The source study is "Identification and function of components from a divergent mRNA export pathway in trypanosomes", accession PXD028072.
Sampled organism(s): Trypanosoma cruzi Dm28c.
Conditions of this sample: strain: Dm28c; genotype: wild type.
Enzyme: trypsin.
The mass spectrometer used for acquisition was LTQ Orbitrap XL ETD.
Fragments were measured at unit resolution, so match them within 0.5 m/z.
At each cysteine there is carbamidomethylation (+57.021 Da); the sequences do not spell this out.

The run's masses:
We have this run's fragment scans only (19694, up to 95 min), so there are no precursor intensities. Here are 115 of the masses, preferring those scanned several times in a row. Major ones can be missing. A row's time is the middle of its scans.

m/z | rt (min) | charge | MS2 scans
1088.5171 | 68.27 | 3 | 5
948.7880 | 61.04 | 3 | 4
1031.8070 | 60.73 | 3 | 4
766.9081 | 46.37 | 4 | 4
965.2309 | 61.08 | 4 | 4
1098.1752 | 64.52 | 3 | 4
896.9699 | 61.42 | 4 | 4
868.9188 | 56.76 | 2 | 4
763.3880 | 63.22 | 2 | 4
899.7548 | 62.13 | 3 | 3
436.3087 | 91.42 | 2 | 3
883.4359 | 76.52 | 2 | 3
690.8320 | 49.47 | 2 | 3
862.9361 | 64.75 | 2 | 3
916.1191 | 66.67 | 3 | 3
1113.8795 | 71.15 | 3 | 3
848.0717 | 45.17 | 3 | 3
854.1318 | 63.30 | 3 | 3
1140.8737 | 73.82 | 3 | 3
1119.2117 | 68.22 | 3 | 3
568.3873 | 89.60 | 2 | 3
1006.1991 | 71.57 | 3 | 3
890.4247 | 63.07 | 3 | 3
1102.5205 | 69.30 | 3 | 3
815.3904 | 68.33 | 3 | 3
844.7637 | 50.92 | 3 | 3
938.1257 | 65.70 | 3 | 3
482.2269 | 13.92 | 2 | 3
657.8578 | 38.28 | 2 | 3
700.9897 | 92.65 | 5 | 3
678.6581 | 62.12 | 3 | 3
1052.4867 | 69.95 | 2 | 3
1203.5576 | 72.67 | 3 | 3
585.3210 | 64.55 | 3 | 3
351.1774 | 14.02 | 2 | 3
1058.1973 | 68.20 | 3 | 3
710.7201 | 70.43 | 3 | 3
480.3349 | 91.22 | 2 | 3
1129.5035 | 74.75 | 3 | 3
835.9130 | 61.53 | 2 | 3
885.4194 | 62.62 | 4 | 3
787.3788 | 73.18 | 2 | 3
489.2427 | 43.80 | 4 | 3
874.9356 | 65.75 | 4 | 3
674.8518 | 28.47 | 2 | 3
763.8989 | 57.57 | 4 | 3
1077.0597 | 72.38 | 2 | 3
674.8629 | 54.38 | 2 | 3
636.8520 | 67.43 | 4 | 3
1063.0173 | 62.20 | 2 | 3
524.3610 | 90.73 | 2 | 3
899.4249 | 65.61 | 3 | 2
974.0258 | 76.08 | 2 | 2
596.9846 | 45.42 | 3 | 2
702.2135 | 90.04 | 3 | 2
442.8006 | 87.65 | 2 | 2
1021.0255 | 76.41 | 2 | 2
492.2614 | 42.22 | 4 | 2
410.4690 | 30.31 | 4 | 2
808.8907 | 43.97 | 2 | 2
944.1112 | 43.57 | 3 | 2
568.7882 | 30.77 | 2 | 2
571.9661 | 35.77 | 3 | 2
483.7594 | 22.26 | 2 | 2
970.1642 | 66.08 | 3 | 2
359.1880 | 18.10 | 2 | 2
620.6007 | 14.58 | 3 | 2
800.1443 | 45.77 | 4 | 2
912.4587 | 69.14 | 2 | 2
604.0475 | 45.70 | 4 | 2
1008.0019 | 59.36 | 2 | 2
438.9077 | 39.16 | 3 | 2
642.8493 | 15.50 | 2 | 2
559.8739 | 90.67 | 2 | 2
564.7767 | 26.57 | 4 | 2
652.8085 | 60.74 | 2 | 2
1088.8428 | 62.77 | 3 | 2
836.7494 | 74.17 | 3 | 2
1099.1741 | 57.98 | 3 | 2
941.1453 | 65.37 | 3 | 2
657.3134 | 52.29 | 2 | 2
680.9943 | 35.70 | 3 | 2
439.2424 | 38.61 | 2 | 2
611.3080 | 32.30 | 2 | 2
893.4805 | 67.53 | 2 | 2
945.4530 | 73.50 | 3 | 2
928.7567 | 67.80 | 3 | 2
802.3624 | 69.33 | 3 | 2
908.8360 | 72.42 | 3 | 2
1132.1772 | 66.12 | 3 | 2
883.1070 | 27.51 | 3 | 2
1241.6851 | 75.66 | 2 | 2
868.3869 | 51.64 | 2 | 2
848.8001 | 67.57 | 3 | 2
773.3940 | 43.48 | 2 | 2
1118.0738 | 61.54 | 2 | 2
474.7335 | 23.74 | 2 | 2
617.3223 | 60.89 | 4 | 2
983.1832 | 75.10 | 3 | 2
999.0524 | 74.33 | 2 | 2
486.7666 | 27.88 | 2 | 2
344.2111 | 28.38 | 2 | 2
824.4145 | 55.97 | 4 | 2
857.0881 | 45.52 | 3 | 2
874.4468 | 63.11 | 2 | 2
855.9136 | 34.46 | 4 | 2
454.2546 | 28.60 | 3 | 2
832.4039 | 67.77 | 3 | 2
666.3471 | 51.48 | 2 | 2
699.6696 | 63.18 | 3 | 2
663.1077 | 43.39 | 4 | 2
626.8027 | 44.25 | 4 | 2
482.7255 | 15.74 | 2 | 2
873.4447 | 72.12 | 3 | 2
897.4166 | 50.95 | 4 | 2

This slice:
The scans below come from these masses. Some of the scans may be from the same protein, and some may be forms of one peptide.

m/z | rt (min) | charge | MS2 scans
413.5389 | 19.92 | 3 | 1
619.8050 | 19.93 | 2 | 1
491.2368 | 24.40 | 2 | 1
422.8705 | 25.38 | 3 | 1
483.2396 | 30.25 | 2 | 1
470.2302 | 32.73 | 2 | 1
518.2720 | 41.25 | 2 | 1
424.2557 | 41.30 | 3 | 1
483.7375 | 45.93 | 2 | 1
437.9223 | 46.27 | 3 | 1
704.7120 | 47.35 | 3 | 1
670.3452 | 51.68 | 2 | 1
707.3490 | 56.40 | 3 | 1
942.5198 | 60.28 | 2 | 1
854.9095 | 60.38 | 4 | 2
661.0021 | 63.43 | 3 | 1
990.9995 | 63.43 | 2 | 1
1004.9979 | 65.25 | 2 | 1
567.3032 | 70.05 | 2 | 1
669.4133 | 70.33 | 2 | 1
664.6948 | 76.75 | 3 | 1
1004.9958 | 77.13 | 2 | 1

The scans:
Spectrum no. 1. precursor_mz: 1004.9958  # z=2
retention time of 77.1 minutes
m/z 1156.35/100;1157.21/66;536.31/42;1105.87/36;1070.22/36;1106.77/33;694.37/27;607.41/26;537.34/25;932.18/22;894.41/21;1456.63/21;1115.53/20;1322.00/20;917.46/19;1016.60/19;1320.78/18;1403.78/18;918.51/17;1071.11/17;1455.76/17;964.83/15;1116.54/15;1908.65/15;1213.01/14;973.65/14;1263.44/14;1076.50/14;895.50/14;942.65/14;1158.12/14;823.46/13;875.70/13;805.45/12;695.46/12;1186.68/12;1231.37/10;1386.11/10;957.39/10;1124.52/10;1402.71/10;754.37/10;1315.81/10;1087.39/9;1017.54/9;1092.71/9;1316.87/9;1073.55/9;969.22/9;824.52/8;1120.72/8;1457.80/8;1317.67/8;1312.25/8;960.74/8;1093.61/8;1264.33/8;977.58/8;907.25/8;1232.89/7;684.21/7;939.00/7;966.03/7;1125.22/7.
Suggested sequence: [+27.9949]-SIAEDPLYVVAESAPYTR
Confidence: 35%
Fragment matches:
536.31 y(4)
607.41 y(5)
694.37 y(6)
823.46 y(7)
894.41 y(8)
1092.71 y(10)
754.37 b(7)
917.46 b(8)
1016.60 b(9)
1115.53 b(10)
1186.68 b(11)
1315.81 b(12)
1402.71 b(13)
805.45 y(7)-H2O
1455.76 b(14)-H2O
695.46 y(6) isotope
824.52 y(7) isotope
895.50 y(8) isotope
1017.54 b(9) isotope
1116.54 b(10) isotope
1316.87 b(12) isotope

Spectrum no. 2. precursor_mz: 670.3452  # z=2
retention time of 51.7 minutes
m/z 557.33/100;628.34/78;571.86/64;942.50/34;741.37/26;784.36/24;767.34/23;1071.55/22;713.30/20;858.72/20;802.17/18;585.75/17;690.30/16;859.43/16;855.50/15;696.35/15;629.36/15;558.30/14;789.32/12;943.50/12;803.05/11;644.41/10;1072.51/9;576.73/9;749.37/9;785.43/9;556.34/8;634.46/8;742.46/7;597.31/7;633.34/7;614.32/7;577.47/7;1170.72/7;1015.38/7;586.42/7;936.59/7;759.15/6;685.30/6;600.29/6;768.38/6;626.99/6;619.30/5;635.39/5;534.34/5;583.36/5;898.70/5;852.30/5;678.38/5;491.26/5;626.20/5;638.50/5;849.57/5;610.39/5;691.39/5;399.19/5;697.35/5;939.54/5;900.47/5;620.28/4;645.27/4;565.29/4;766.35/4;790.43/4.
Suggested sequence: AFNAFVAQACLK
Confidence: 90%
Fragment matches:
491.26 y(4)
619.30 y(5)
690.30 y(6)
789.32 y(7)
936.59 y(8)
849.57 b(8)
534.34 b(5)-NH3
633.34 b(6)-NH3
691.39 y(6) isotope
790.43 y(7) isotope

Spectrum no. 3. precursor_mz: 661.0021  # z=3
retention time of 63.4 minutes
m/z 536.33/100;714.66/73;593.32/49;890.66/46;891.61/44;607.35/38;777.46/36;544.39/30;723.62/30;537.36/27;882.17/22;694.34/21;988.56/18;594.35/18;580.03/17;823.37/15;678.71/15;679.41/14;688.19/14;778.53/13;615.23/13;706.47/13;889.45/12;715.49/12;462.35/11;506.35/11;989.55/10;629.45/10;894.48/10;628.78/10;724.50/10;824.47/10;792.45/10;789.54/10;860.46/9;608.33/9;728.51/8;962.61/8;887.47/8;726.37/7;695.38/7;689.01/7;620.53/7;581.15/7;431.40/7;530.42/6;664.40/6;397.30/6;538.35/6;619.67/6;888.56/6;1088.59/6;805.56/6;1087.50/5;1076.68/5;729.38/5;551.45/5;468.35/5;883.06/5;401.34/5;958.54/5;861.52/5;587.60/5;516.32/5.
Suggested sequence: SIAEDPLYVVAESAPYTR
Confidence: 99%
Fragment matches:
536.33 y(4)
607.35 y(5)
694.34 y(6)
823.37 y(7)
894.48 y(8)
628.78 y(11)++
401.34 b(4)
516.32 b(5)
726.37 b(7)
889.45 b(8)
988.56 b(9)
1087.50 b(10)
544.39 b(10)++
580.03 b(11)++
688.19 b(13)++
723.62 b(14)++
714.66 b(14)-H2O++
537.36 y(4) isotope
608.33 y(5) isotope
695.38 y(6) isotope
824.47 y(7) isotope
989.55 b(9) isotope

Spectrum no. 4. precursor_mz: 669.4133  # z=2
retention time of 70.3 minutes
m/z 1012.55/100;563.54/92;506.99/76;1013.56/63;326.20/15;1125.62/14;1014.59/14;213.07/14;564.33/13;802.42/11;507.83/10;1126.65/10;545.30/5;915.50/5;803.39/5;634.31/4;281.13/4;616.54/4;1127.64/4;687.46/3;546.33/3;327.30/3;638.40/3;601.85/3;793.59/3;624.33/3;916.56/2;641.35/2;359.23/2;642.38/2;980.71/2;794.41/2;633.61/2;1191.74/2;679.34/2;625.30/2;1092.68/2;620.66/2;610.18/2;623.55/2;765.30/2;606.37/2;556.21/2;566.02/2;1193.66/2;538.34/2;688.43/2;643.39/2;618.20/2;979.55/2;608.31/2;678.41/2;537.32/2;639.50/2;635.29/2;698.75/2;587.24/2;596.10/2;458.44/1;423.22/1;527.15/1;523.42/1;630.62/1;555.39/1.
Suggested sequence: VLLPLDAAWIVK
Confidence: 99%
Fragment matches:
359.23 y(3)
545.30 y(4)
616.54 y(5)
687.46 y(6)
802.42 y(7)
915.50 y(8)
1012.55 y(9)
506.99 y(9)++
1125.62 y(10)
563.54 y(10)++
213.07 b(2)
326.20 b(3)
793.59 b(8)
979.55 b(9)
1092.68 b(10)
1191.74 b(11)
634.31 b(6)-NH3
635.29 b(6)-NH3 isotope
688.43 y(6) isotope
803.39 y(7) isotope
916.56 y(8) isotope
1013.56 y(9) isotope
1126.65 y(10) isotope

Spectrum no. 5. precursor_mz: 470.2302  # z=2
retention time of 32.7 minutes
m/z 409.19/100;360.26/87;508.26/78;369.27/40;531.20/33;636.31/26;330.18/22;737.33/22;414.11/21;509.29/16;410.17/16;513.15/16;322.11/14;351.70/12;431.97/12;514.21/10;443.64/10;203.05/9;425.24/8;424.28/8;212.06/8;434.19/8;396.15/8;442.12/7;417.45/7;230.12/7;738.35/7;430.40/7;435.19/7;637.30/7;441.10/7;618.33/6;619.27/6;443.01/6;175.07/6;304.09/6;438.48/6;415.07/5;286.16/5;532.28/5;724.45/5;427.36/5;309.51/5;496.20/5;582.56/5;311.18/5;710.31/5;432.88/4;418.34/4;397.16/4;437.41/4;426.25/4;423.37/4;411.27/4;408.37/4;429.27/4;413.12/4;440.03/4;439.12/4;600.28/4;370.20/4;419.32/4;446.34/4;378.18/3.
Suggested sequence: SDTQVSFR
Confidence: 99%
Fragment matches:
322.11 y(2)
409.19 y(3)
508.26 y(4)
636.31 y(5)
737.33 y(6)
369.27 y(6)++
203.05 b(2)
304.09 b(3)
531.20 b(5)
360.26 y(6)-H2O++
286.16 b(3)-H2O
414.11 b(4)-H2O
513.15 b(5)-H2O
600.28 b(6)-H2O
410.17 y(3) isotope
509.29 y(4) isotope
532.28 b(5) isotope
637.30 y(5) isotope
738.35 y(6) isotope

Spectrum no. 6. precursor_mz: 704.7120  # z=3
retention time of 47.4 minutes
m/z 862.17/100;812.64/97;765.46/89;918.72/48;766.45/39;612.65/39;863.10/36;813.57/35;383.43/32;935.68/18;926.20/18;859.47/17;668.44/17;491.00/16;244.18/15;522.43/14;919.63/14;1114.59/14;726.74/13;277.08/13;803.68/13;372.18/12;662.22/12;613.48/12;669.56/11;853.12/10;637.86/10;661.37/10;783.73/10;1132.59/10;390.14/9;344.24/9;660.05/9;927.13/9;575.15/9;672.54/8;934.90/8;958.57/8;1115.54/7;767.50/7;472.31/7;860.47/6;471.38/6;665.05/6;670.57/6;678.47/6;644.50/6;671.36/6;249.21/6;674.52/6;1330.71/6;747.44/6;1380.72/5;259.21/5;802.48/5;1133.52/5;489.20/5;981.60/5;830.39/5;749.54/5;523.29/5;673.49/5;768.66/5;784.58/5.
Suggested sequence: EFIVGDLDKDSKPPVVEPK
Confidence: 99%
Fragment matches:
244.18 y(2)
472.31 y(4)
668.44 y(6)
765.46 y(7)
383.43 y(7)++
491.00 y(9)++
612.65 y(11)++
726.74 y(13)++
783.73 y(14)++
812.64 y(15)++
862.17 y(16)++
918.72 y(17)++
277.08 b(2)
390.14 b(3)
489.20 b(4)
661.37 b(6)
1132.59 b(10)
674.52 b(12)++
934.90 b(17)++
747.44 y(7)-H2O
803.68 y(15)-H2O++
853.12 y(16)-H2O++
259.21 b(2)-H2O
372.18 b(3)-H2O
471.38 b(4)-H2O
1114.59 b(10)-H2O
1330.71 b(12)-NH3
926.20 b(17)-H2O++
249.21 a(2)
766.45 y(7) isotope
1133.52 b(10) isotope

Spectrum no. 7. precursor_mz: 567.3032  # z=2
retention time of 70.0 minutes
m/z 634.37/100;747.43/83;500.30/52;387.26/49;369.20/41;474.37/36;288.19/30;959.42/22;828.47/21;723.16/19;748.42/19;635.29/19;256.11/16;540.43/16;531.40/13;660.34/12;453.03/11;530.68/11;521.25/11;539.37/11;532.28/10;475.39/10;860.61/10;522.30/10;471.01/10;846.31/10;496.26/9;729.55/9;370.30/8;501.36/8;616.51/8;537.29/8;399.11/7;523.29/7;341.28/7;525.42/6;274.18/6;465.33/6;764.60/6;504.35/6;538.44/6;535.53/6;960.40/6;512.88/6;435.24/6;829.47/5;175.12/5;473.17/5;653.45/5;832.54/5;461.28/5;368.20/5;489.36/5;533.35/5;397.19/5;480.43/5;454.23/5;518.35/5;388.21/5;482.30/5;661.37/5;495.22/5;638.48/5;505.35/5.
Suggested sequence: [+27.9949]-SASLLCSVLR
Confidence: 75%
Could also be: S[+27.9949]ASLLCSVLR (confidence 5%); SAS[+27.9949]LLCSVLR (confidence 5%)
Too few site-determining ions to place the modification firmly.
Fragment matches under the best match:
175.12 y(1)
288.19 y(2)
474.37 y(4)
634.37 y(5)
747.43 y(6)
860.61 y(7)
274.18 b(3)
500.30 b(5)
660.34 b(6)
846.31 b(8)
959.42 b(9)
256.11 b(3)-H2O
482.30 b(5)-H2O
828.47 b(8)-H2O
369.20 b(4)-H2O or y(3)-H2O
387.26 y(3) or b(4)
475.39 y(4) isotope
501.36 b(5) isotope
635.29 y(5) isotope
661.37 b(6) isotope
748.42 y(6) isotope
829.47 b(8)-H2O isotope
960.40 b(9) isotope

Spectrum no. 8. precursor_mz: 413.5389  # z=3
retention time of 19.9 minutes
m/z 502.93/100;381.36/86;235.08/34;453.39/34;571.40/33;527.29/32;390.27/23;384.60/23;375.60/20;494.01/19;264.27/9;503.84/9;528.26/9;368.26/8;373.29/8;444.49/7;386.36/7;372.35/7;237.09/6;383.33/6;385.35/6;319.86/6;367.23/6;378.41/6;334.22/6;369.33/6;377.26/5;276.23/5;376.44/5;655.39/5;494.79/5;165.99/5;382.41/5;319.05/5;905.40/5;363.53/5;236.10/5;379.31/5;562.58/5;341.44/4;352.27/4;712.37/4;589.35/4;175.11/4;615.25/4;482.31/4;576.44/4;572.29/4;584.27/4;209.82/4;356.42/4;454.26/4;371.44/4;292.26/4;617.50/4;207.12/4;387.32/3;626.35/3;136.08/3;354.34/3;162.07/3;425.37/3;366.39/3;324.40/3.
Suggested sequence: PHVSYQHNTR
Confidence: 99%
Fragment matches:
175.11 y(1)
276.23 y(2)
390.27 y(3)
527.29 y(4)
264.27 y(4)++
655.39 y(5)
905.40 y(7)
453.39 y(7)++
502.93 y(8)++
571.40 y(9)++
381.36 y(9)+++
235.08 b(2)
334.22 b(3)
584.27 b(5)
712.37 b(6)
425.37 b(7)++
482.31 b(8)++
494.01 y(8)-H2O++
207.12 a(2)
375.60 y(9)-H2O+++ or y(9)-NH3+++
136.08 immonium Y
528.26 y(4) isotope

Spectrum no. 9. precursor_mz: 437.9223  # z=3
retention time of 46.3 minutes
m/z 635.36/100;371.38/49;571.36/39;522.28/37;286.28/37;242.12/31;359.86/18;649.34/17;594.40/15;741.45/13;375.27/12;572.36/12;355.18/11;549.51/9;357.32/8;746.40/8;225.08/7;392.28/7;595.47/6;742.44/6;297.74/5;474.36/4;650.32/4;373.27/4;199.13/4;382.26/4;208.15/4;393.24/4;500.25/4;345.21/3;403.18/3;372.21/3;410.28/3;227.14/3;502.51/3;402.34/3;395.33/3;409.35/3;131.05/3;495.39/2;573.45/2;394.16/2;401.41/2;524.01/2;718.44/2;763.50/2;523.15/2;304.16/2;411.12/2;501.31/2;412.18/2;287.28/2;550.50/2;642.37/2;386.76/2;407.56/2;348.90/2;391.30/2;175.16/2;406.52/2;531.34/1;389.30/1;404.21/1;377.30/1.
Suggested sequence: GRPIAVFPEGLR
Confidence: 99%
Fragment matches:
345.21 y(3)
474.36 y(4)
571.36 y(5)
286.28 y(5)++
718.44 y(6)
359.86 y(6)++
409.35 y(7)++
495.39 b(5)
594.40 b(6)
297.74 b(6)++
741.45 b(7)
371.38 b(7)++
572.36 y(5) isotope
595.47 b(6) isotope
742.44 b(7) isotope

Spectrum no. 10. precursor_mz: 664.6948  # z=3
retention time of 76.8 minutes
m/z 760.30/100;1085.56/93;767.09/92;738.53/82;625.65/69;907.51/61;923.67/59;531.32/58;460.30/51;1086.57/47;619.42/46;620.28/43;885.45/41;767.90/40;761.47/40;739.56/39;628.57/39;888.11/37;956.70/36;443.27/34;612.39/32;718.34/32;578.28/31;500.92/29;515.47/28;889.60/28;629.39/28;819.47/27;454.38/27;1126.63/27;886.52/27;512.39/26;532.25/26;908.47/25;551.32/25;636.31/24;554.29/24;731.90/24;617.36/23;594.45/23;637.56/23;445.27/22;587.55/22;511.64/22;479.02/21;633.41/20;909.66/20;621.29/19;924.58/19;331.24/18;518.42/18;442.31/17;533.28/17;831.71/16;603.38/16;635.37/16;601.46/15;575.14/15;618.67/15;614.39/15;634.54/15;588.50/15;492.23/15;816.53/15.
Suggested sequence: VPTDVLIFAEFTQAELAK
Confidence: 99%
Fragment matches:
331.24 y(3)
460.30 y(4)
531.32 y(5)
760.30 y(7)
907.51 y(8)
454.38 y(8)++
554.29 y(10)++
512.39 b(5)
738.53 b(7)
885.45 b(8)
956.70 b(9)
479.02 b(9)++
1085.56 b(10)
767.09 b(14)++
831.71 b(15)++
888.11 b(16)++
923.67 b(17)++
442.31 y(4)-H2O
889.60 y(16)-H2O++ or y(8)-H2O
532.25 y(5) isotope
739.56 b(7) isotope
761.47 y(7) isotope
886.52 b(8) isotope
908.47 y(8) isotope
1086.57 b(10) isotope

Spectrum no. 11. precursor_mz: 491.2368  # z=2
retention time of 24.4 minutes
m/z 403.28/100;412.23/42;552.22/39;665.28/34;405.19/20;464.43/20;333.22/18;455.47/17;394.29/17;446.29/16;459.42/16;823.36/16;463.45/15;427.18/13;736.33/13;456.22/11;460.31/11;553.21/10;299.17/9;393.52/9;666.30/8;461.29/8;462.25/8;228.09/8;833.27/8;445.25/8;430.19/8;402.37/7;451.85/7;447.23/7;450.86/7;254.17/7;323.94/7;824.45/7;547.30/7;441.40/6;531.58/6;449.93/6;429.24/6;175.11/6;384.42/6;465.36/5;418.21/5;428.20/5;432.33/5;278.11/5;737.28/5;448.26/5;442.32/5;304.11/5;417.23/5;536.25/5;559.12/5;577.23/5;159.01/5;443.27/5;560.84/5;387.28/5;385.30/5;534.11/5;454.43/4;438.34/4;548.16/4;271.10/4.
Suggested sequence: ASSALM[+15.9949]TER
Confidence: 99%
Fragment matches:
175.11 y(1)
304.11 y(2)
405.19 y(3)
552.22 y(4)
665.28 y(5)
333.22 y(5)++
736.33 y(6)
823.36 y(7)
159.01 b(2)
430.19 b(5)
577.23 b(6)
534.11 y(4)-H2O
403.28 y(7)-H2O++
228.09 b(3)-H2O
299.17 b(4)-H2O
412.23 y(7)++ or b(5)-H2O
553.21 y(4) isotope
666.30 y(5) isotope
737.28 y(6) isotope
824.45 y(7) isotope

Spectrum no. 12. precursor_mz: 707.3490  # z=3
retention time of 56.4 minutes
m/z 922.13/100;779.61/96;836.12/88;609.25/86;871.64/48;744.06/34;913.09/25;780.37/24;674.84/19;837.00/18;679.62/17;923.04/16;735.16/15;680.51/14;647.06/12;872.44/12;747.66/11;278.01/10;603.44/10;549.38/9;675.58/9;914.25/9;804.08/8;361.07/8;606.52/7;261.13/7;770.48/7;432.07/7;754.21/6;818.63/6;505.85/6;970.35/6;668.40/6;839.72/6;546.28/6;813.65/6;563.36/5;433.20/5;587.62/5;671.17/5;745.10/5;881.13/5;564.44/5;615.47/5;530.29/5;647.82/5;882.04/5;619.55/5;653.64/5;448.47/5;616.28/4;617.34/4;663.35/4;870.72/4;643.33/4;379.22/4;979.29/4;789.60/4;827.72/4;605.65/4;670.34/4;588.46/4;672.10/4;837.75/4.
Suggested sequence: YNTALAEM[+15.9949]LSDDHLELIR
Confidence: 99%
Fragment matches:
530.29 y(4)
643.33 y(5)
549.38 y(9)++
679.62 y(11)++
744.06 y(12)++
779.61 y(13)++
836.12 y(14)++
871.64 y(15)++
922.13 y(16)++
278.01 b(2)
379.22 b(3)
563.36 b(5)
913.09 y(16)-H2O++
261.13 b(2)-NH3
546.28 b(5)-NH3

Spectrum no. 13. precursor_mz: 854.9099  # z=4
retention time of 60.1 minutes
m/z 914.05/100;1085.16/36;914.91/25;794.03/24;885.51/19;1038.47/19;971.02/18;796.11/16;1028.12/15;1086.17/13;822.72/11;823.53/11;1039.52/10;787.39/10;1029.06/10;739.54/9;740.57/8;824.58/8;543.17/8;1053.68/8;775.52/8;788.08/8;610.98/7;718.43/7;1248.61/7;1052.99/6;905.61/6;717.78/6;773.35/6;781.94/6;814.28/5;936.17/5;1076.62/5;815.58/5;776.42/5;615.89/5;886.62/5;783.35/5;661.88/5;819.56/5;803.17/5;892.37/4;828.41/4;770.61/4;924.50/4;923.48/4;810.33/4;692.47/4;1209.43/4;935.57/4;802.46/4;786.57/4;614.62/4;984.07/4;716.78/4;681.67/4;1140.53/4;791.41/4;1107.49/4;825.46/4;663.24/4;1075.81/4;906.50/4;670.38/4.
Suggested sequence: FLSQHPGGVDPINDLGGYDITNSFESIGHSSR
Confidence: 90%
Fragment matches:
543.17 y(5)
885.51 y(16)++
914.05 y(17)++
1028.12 y(19)++
1085.16 y(20)++
794.03 y(22)+++
923.48 b(9)
1038.47 b(10)
1248.61 b(12)
739.54 b(14)++
796.11 b(15)++
1039.52 b(10) isotope

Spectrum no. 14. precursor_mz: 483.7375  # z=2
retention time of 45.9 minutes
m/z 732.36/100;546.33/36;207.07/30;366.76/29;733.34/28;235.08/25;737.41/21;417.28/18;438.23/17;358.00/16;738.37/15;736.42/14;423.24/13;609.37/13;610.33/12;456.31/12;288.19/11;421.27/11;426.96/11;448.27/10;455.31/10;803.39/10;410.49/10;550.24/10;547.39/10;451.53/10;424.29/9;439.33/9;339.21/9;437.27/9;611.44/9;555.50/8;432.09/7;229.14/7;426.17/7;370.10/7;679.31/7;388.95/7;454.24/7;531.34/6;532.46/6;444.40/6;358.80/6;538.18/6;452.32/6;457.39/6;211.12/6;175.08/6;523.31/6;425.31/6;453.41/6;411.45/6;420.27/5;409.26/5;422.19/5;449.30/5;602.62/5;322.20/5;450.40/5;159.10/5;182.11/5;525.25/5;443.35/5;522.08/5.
Suggested sequence: YAWEEIR
Confidence: 99%
Fragment matches:
175.08 y(1)
288.19 y(2)
417.28 y(3)
546.33 y(4)
732.36 y(5)
366.76 y(5)++
803.39 y(6)
235.08 b(2)
421.27 b(3)
550.24 b(4)
679.31 b(5)
207.07 a(2)
159.10 immonium W
547.39 y(4) isotope
733.34 y(5) isotope

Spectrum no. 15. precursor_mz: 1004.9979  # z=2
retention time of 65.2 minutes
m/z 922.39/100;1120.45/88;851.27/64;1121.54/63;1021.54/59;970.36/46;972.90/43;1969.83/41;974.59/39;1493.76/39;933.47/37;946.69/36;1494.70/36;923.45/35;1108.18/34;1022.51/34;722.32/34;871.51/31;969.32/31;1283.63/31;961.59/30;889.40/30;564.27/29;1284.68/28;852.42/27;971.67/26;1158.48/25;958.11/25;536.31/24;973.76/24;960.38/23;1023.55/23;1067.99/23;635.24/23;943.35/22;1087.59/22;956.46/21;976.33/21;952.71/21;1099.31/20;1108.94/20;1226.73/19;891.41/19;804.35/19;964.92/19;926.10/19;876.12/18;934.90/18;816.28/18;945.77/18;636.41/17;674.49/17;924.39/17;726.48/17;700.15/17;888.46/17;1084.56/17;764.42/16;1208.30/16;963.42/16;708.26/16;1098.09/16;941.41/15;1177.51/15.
Against scan 3, the neutral mass is about 28.00 Da heavier. Shared peaks include scan 3's b(7), b(8) and b(10). Shifted by that mass: that scan's y(4) to 564.27, y(5) to 635.24, y(6) to 722.32, y(7) to 851.27, y(8) to 922.39.
Suggested sequence: SIAEDPLYVVAESAPYT[+27.9949]R
Confidence: 70%
Could also be: SIAEDPLYVVAES[+27.9949]APYTR (confidence 15%)
Too few site-determining ions to place the modification firmly.
Fragment matches under the best match:
564.27 y(4)
635.24 y(5)
722.32 y(6)
851.27 y(7)
922.39 y(8)
1021.54 y(9)
1120.45 y(10)
1283.63 y(11)
1493.76 y(13)
961.59 y(17)++
726.48 b(7)
889.40 b(8)
1087.59 b(10)
1158.48 b(11)
708.26 b(7)-H2O
852.42 y(7) isotope
923.45 y(8) isotope
1022.51 y(9) isotope
1121.54 y(10) isotope
1284.68 y(11) isotope
1494.70 y(13) isotope

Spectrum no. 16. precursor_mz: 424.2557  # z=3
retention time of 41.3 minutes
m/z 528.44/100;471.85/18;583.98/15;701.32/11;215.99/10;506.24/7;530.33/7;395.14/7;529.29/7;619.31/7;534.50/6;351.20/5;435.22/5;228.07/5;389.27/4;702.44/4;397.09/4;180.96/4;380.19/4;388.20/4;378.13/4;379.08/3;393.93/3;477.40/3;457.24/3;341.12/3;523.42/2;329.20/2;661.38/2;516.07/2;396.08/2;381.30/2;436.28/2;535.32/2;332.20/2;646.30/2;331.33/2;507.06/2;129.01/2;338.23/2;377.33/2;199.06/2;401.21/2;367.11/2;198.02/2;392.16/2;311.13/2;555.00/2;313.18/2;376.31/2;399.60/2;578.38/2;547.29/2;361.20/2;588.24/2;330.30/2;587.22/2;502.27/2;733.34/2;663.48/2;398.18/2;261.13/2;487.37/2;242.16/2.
Suggested sequence: SQILKPFPNVK
Confidence: 98%
Fragment matches:
457.24 y(4)
701.32 y(6)
351.20 y(6)++
471.85 y(8)++
528.44 y(9)++
215.99 b(2)
329.20 b(3)
583.98 y(10)-NH3++
702.44 y(6) isotope

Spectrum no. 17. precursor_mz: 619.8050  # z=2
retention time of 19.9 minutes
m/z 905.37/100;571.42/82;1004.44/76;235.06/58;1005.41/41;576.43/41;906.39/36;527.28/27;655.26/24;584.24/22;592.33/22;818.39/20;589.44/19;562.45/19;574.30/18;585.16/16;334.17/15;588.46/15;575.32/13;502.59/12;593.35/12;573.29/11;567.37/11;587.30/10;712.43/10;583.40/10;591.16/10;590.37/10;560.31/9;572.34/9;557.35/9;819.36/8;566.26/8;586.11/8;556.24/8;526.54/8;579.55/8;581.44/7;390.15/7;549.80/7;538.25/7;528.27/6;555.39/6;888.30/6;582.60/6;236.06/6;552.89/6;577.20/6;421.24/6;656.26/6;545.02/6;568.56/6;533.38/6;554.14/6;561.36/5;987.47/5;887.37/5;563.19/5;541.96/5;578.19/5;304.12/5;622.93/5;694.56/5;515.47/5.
Same neutral mass as scan 8, at another charge and at about the same time. The peaks in common include that scan's b(3), b(5), b(6), y(3), y(4), y(5), y(7) and y(9)++.
Suggested sequence: PHVSYQHNTR
Confidence: 99%
Fragment matches:
390.15 y(3)
527.28 y(4)
655.26 y(5)
818.39 y(6)
905.37 y(7)
1004.44 y(8)
571.42 y(9)++
235.06 b(2)
334.17 b(3)
421.24 b(4)
584.24 b(5)
712.43 b(6)
887.37 y(7)-H2O
888.30 y(7)-NH3
987.47 y(8)-NH3
566.26 b(5)-H2O
556.24 a(5)
528.27 y(4) isotope
656.26 y(5) isotope
819.36 y(6) isotope
906.39 y(7) isotope
1005.41 y(8) isotope

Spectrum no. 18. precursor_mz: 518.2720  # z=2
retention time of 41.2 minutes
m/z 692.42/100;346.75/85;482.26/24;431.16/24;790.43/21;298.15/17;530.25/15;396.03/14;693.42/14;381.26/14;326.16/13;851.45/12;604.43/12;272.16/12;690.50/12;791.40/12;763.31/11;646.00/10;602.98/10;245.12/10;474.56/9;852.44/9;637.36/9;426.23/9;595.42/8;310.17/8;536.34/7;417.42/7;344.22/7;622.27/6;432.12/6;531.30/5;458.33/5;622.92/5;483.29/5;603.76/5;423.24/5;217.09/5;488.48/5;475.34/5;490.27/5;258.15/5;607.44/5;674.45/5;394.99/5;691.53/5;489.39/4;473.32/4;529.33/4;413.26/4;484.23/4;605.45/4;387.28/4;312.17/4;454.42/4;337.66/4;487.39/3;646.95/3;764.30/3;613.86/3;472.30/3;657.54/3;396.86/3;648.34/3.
Suggested sequence: EDVPLTAYK
Confidence: 99%
Fragment matches:
310.17 y(2)
381.26 y(3)
482.26 y(4)
595.42 y(5)
298.15 y(5)++
692.42 y(6)
346.75 y(6)++
245.12 b(2)
344.22 b(3)
674.45 y(6)-H2O
326.16 b(3)-H2O
423.24 b(4)-H2O
536.34 b(5)-H2O
637.36 b(6)-H2O
217.09 a(2)
413.26 a(4)
483.29 y(4) isotope
693.42 y(6) isotope

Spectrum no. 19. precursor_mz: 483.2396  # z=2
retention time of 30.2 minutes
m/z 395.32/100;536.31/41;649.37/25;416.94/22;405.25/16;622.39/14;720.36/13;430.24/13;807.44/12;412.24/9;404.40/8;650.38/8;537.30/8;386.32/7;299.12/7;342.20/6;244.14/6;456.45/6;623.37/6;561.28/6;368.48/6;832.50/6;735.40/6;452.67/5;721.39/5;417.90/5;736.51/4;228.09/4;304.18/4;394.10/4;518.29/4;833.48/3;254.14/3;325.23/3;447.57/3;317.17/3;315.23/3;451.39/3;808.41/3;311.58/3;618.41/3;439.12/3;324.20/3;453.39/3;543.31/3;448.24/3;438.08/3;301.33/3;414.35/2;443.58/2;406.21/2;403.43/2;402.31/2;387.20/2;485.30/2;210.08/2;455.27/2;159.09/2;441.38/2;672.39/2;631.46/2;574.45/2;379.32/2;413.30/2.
Against scan 11, this peptide measures about 15.99 Da lighter. The peaks in common include that scan's b(2), b(5), y(2) and y(3). Shifted by that mass: that scan's b(6) to 561.28, y(4) to 536.31, y(5) to 649.37, y(6) to 720.36, y(7) to 807.44.
Suggested sequence: ASSALMTER
Confidence: 99%
Fragment matches:
304.18 y(2)
405.25 y(3)
536.31 y(4)
649.37 y(5)
720.36 y(6)
807.44 y(7)
404.40 y(7)++
159.09 b(2)
317.17 b(4)
430.24 b(5)
561.28 b(6)
518.29 y(4)-H2O
395.32 y(7)-H2O++
228.09 b(3)-H2O
299.12 b(4)-H2O
412.24 b(5)-H2O
543.31 b(6)-H2O
402.31 a(5)
406.21 y(3) isotope
413.30 b(5)-H2O isotope
537.30 y(4) isotope
650.38 y(5) isotope
721.39 y(6) isotope
808.41 y(7) isotope

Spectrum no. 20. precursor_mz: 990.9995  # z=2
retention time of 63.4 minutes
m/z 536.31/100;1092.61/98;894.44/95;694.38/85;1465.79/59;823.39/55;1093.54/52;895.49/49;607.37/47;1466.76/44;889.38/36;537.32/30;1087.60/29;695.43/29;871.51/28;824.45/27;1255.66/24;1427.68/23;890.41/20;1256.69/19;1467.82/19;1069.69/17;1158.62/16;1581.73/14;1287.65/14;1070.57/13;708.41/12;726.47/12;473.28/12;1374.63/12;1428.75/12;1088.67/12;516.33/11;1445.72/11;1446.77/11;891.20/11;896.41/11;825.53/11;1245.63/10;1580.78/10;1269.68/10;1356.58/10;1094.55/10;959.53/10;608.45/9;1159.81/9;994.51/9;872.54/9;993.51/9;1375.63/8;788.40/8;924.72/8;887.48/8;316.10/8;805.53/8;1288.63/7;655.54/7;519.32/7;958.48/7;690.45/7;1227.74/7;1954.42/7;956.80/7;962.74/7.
Same neutral mass as scan 3, in a different charge state and at about the same time. The peaks in common include scan 3's b(7), b(8), b(10), y(4), y(5), y(6), y(7) and y(8).
Suggested sequence: SIAEDPLYVVAESAPYTR
Confidence: 99%
Fragment matches:
536.31 y(4)
607.37 y(5)
694.38 y(6)
823.39 y(7)
894.44 y(8)
993.51 y(9)
1092.61 y(10)
1255.66 y(11)
1465.79 y(13)
1580.78 y(14)
516.33 b(5)
726.47 b(7)
889.38 b(8)
1087.60 b(10)
1158.62 b(11)
1287.65 b(12)
1374.63 b(13)
1445.72 b(14)
519.32 y(4)-NH3
805.53 y(7)-H2O
708.41 b(7)-H2O
871.51 b(8)-H2O
1269.68 b(12)-H2O
1427.68 b(14)-H2O
537.32 y(4) isotope
608.45 y(5) isotope
695.43 y(6) isotope
824.45 y(7) isotope
872.54 b(8)-H2O isotope
890.41 b(8) isotope
895.49 y(8) isotope
1088.67 b(10) isotope
1093.54 y(10) isotope
1159.81 b(11) isotope
1256.69 y(11) isotope
1288.63 b(12) isotope
1375.63 b(13) isotope
1428.75 b(14)-H2O isotope
1446.77 b(14) isotope
1466.76 y(13) isotope

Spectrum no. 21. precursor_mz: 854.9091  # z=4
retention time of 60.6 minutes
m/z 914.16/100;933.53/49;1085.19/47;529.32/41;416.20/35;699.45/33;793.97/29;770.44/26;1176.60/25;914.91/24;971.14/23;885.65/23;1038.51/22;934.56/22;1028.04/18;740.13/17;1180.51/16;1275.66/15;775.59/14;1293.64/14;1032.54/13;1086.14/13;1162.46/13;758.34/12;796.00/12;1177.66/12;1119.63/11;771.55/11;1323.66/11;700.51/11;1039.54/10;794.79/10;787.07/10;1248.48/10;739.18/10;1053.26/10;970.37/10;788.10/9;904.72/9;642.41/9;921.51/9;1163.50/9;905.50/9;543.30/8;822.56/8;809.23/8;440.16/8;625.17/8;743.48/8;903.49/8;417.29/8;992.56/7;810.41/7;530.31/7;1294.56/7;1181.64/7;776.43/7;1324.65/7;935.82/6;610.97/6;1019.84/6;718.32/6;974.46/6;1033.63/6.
The same precursor as scan 13. Recurring here: scan 13's b(12), b(15)++, y(5), y(16)++, y(17)++, y(19)++, y(20)++ and y(22)+++.
Suggested sequence: FLSQHPGGVDPINDLGGYDITNSFESIGHSSR
Confidence: 90%
Fragment matches:
543.30 y(5)
743.48 y(7)
610.97 y(11)++
775.59 y(14)++
885.65 y(16)++
914.16 y(17)++
970.37 y(18)++
1028.04 y(19)++
1085.19 y(20)++
793.97 y(22)+++
1038.51 b(10)
1248.48 b(12)
625.17 b(12)++
796.00 b(15)++
1039.54 b(10) isotope

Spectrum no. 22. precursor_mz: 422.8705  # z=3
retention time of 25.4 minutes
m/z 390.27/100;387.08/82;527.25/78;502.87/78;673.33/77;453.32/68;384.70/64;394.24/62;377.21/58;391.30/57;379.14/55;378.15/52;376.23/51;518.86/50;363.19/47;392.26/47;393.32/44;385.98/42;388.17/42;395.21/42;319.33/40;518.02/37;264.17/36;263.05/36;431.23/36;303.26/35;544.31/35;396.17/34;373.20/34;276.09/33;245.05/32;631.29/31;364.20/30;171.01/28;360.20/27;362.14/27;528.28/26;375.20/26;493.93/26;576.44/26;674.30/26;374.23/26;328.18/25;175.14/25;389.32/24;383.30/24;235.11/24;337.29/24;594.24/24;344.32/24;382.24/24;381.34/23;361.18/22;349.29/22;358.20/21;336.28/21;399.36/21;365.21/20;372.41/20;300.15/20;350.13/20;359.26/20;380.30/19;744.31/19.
Relative to scan 17, the neutral mass is about 27.99 Da heavier. The peaks in common include that scan's y(3) and y(4). Moved by the same mass: scan 17's b(2) to 263.05, b(3) to 362.14.
Suggested sequence: [+27.9949]-PHVSYQHNTR
Confidence: 80%
Fragment matches:
175.14 y(1)
276.09 y(2)
390.27 y(3)
527.25 y(4)
328.18 y(5)++
453.32 y(7)++
502.87 y(8)++
381.34 y(9)+++
263.05 b(2)
362.14 b(3)
235.11 a(2)
528.28 y(4) isotope

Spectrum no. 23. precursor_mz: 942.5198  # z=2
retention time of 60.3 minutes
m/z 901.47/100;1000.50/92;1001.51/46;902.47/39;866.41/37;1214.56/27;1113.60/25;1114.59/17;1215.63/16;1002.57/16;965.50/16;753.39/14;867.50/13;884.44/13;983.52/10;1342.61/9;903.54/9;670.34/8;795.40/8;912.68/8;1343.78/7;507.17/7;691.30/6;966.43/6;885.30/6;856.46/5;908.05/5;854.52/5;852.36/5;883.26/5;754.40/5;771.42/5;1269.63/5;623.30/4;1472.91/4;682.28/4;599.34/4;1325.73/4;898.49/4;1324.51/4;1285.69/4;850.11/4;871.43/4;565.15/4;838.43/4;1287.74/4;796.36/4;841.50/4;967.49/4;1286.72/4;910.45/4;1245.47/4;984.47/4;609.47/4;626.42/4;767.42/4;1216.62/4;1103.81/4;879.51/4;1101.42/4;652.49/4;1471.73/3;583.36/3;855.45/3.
Suggested sequence: LAVEEGATIVPIAISGTDK
Confidence: 99%
Fragment matches:
507.17 y(5)
691.30 y(7)
901.47 y(9)
1000.50 y(10)
1113.60 y(11)
1214.56 y(12)
1285.69 y(13)
1342.61 y(14)
1471.73 y(15)
599.34 b(6)
670.34 b(7)
771.42 b(8)
884.44 b(9)
983.52 b(10)
1325.73 y(14)-NH3
753.39 b(8)-H2O
866.41 b(9)-H2O
965.50 b(10)-H2O
856.46 a(9)
754.40 b(8)-H2O isotope
867.50 b(9)-H2O isotope
885.30 b(9) isotope
902.47 y(9) isotope
966.43 b(10)-H2O isotope
984.47 b(10) isotope
1001.51 y(10) isotope
1114.59 y(11) isotope
1215.63 y(12) isotope
1286.72 y(13) isotope
1343.78 y(14) isotope

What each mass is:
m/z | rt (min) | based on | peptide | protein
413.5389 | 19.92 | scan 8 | PHVSYQHNTR | Uncharacterized protein (V5BFT5)
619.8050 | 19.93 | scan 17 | PHVSYQHNTR | Uncharacterized protein (V5BFT5)
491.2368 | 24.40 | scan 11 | ASSALM[+15.9949]TER | Uncharacterized protein (V5BFT5)
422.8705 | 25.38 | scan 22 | [+27.9949]-PHVSYQHNTR (uncertain) | Uncharacterized protein (V5BFT5), if the peptide is right
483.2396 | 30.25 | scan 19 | ASSALMTER | Uncharacterized protein (V5BFT5)
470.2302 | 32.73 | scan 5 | SDTQVSFR | Uncharacterized protein (V5BFT5)
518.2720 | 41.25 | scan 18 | EDVPLTAYK | Cytochrome b5 (V5BRX2)
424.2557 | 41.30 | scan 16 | SQILKPFPNVK | 1-acyl-sn-glycerol-3-phosphate acyltransferase (V5ALB6)
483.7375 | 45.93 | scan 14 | YAWEEIR | Cytochrome b5 (V5BRX2)
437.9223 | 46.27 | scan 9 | GRPIAVFPEGLR | 1-acyl-sn-glycerol-3-phosphate acyltransferase (V5ALB6)
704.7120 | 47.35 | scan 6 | EFIVGDLDKDSKPPVVEPK | Cytochrome b5 (V5BRX2)
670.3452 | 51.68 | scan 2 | AFNAFVAQACLK | Eukaryotic translation initiation factor 3 subunit 7-like protein (V5B793)
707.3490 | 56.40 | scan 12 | YNTALAEM[+15.9949]LSDDHLELIR | Uncharacterized protein (V5BFT5)
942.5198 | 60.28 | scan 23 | LAVEEGATIVPIAISGTDK | 1-acyl-sn-glycerol-3-phosphate acyltransferase (V5ALB6)
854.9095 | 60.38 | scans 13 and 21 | FLSQHPGGVDPINDLGGYDITNSFESIGHSSR | Cytochrome b5 (V5BRX2)
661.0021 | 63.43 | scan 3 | SIAEDPLYVVAESAPYTR | Uncharacterized protein (V5BFT5)
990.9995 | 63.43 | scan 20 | SIAEDPLYVVAESAPYTR | Uncharacterized protein (V5BFT5)
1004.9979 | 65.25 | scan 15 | SIAEDPLYVVAESAPYT[+27.9949]R (site uncertain) | Uncharacterized protein (V5BFT5)
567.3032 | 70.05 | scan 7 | [+27.9949]-SASLLCSVLR (site uncertain) | Uncharacterized protein (V5BFT5)
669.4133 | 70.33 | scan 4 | VLLPLDAAWIVK | 1-acyl-sn-glycerol-3-phosphate acyltransferase (V5ALB6)
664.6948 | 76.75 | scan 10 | VPTDVLIFAEFTQAELAK | Eukaryotic translation initiation factor 3 subunit 7-like protein (V5B793)
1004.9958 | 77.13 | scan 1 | [+27.9949]-SIAEDPLYVVAESAPYTR (only a guess) | Uncharacterized protein (V5BFT5), if the peptide is right

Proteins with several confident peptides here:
- Scans 2 and 10: 2 peptides of Eukaryotic translation initiation factor 3 subunit 7-like protein (TCDM_02127, V5B793). These scans cover residues 114-131 and 281-292 of its 502 residues.
- Scans 3, 5, 7, 8, 11, 12, 15, 17, 19 and 20: 6 peptides of Uncharacterized protein (TCDM_04821, V5BFT5). These scans cover residues 2-37, 88-106 and 142-159 of its 246 residues. Scans 1 and 22 may belong here too.
- Scans 4, 9, 16 and 23: 4 peptides of 1-acyl-sn-glycerol-3-phosphate acyltransferase (TCDM_10920, V5ALB6). These scans cover residues 71-81, 103-114, 165-176 and 194-212 of its 270 residues.
- Scans 6, 13, 14, 18 and 21: 4 peptides of Cytochrome b5 (TCDM_13763, V5BRX2). These scans cover residues 9-15, 37-68, 75-93 and 97-105 of its 133 residues.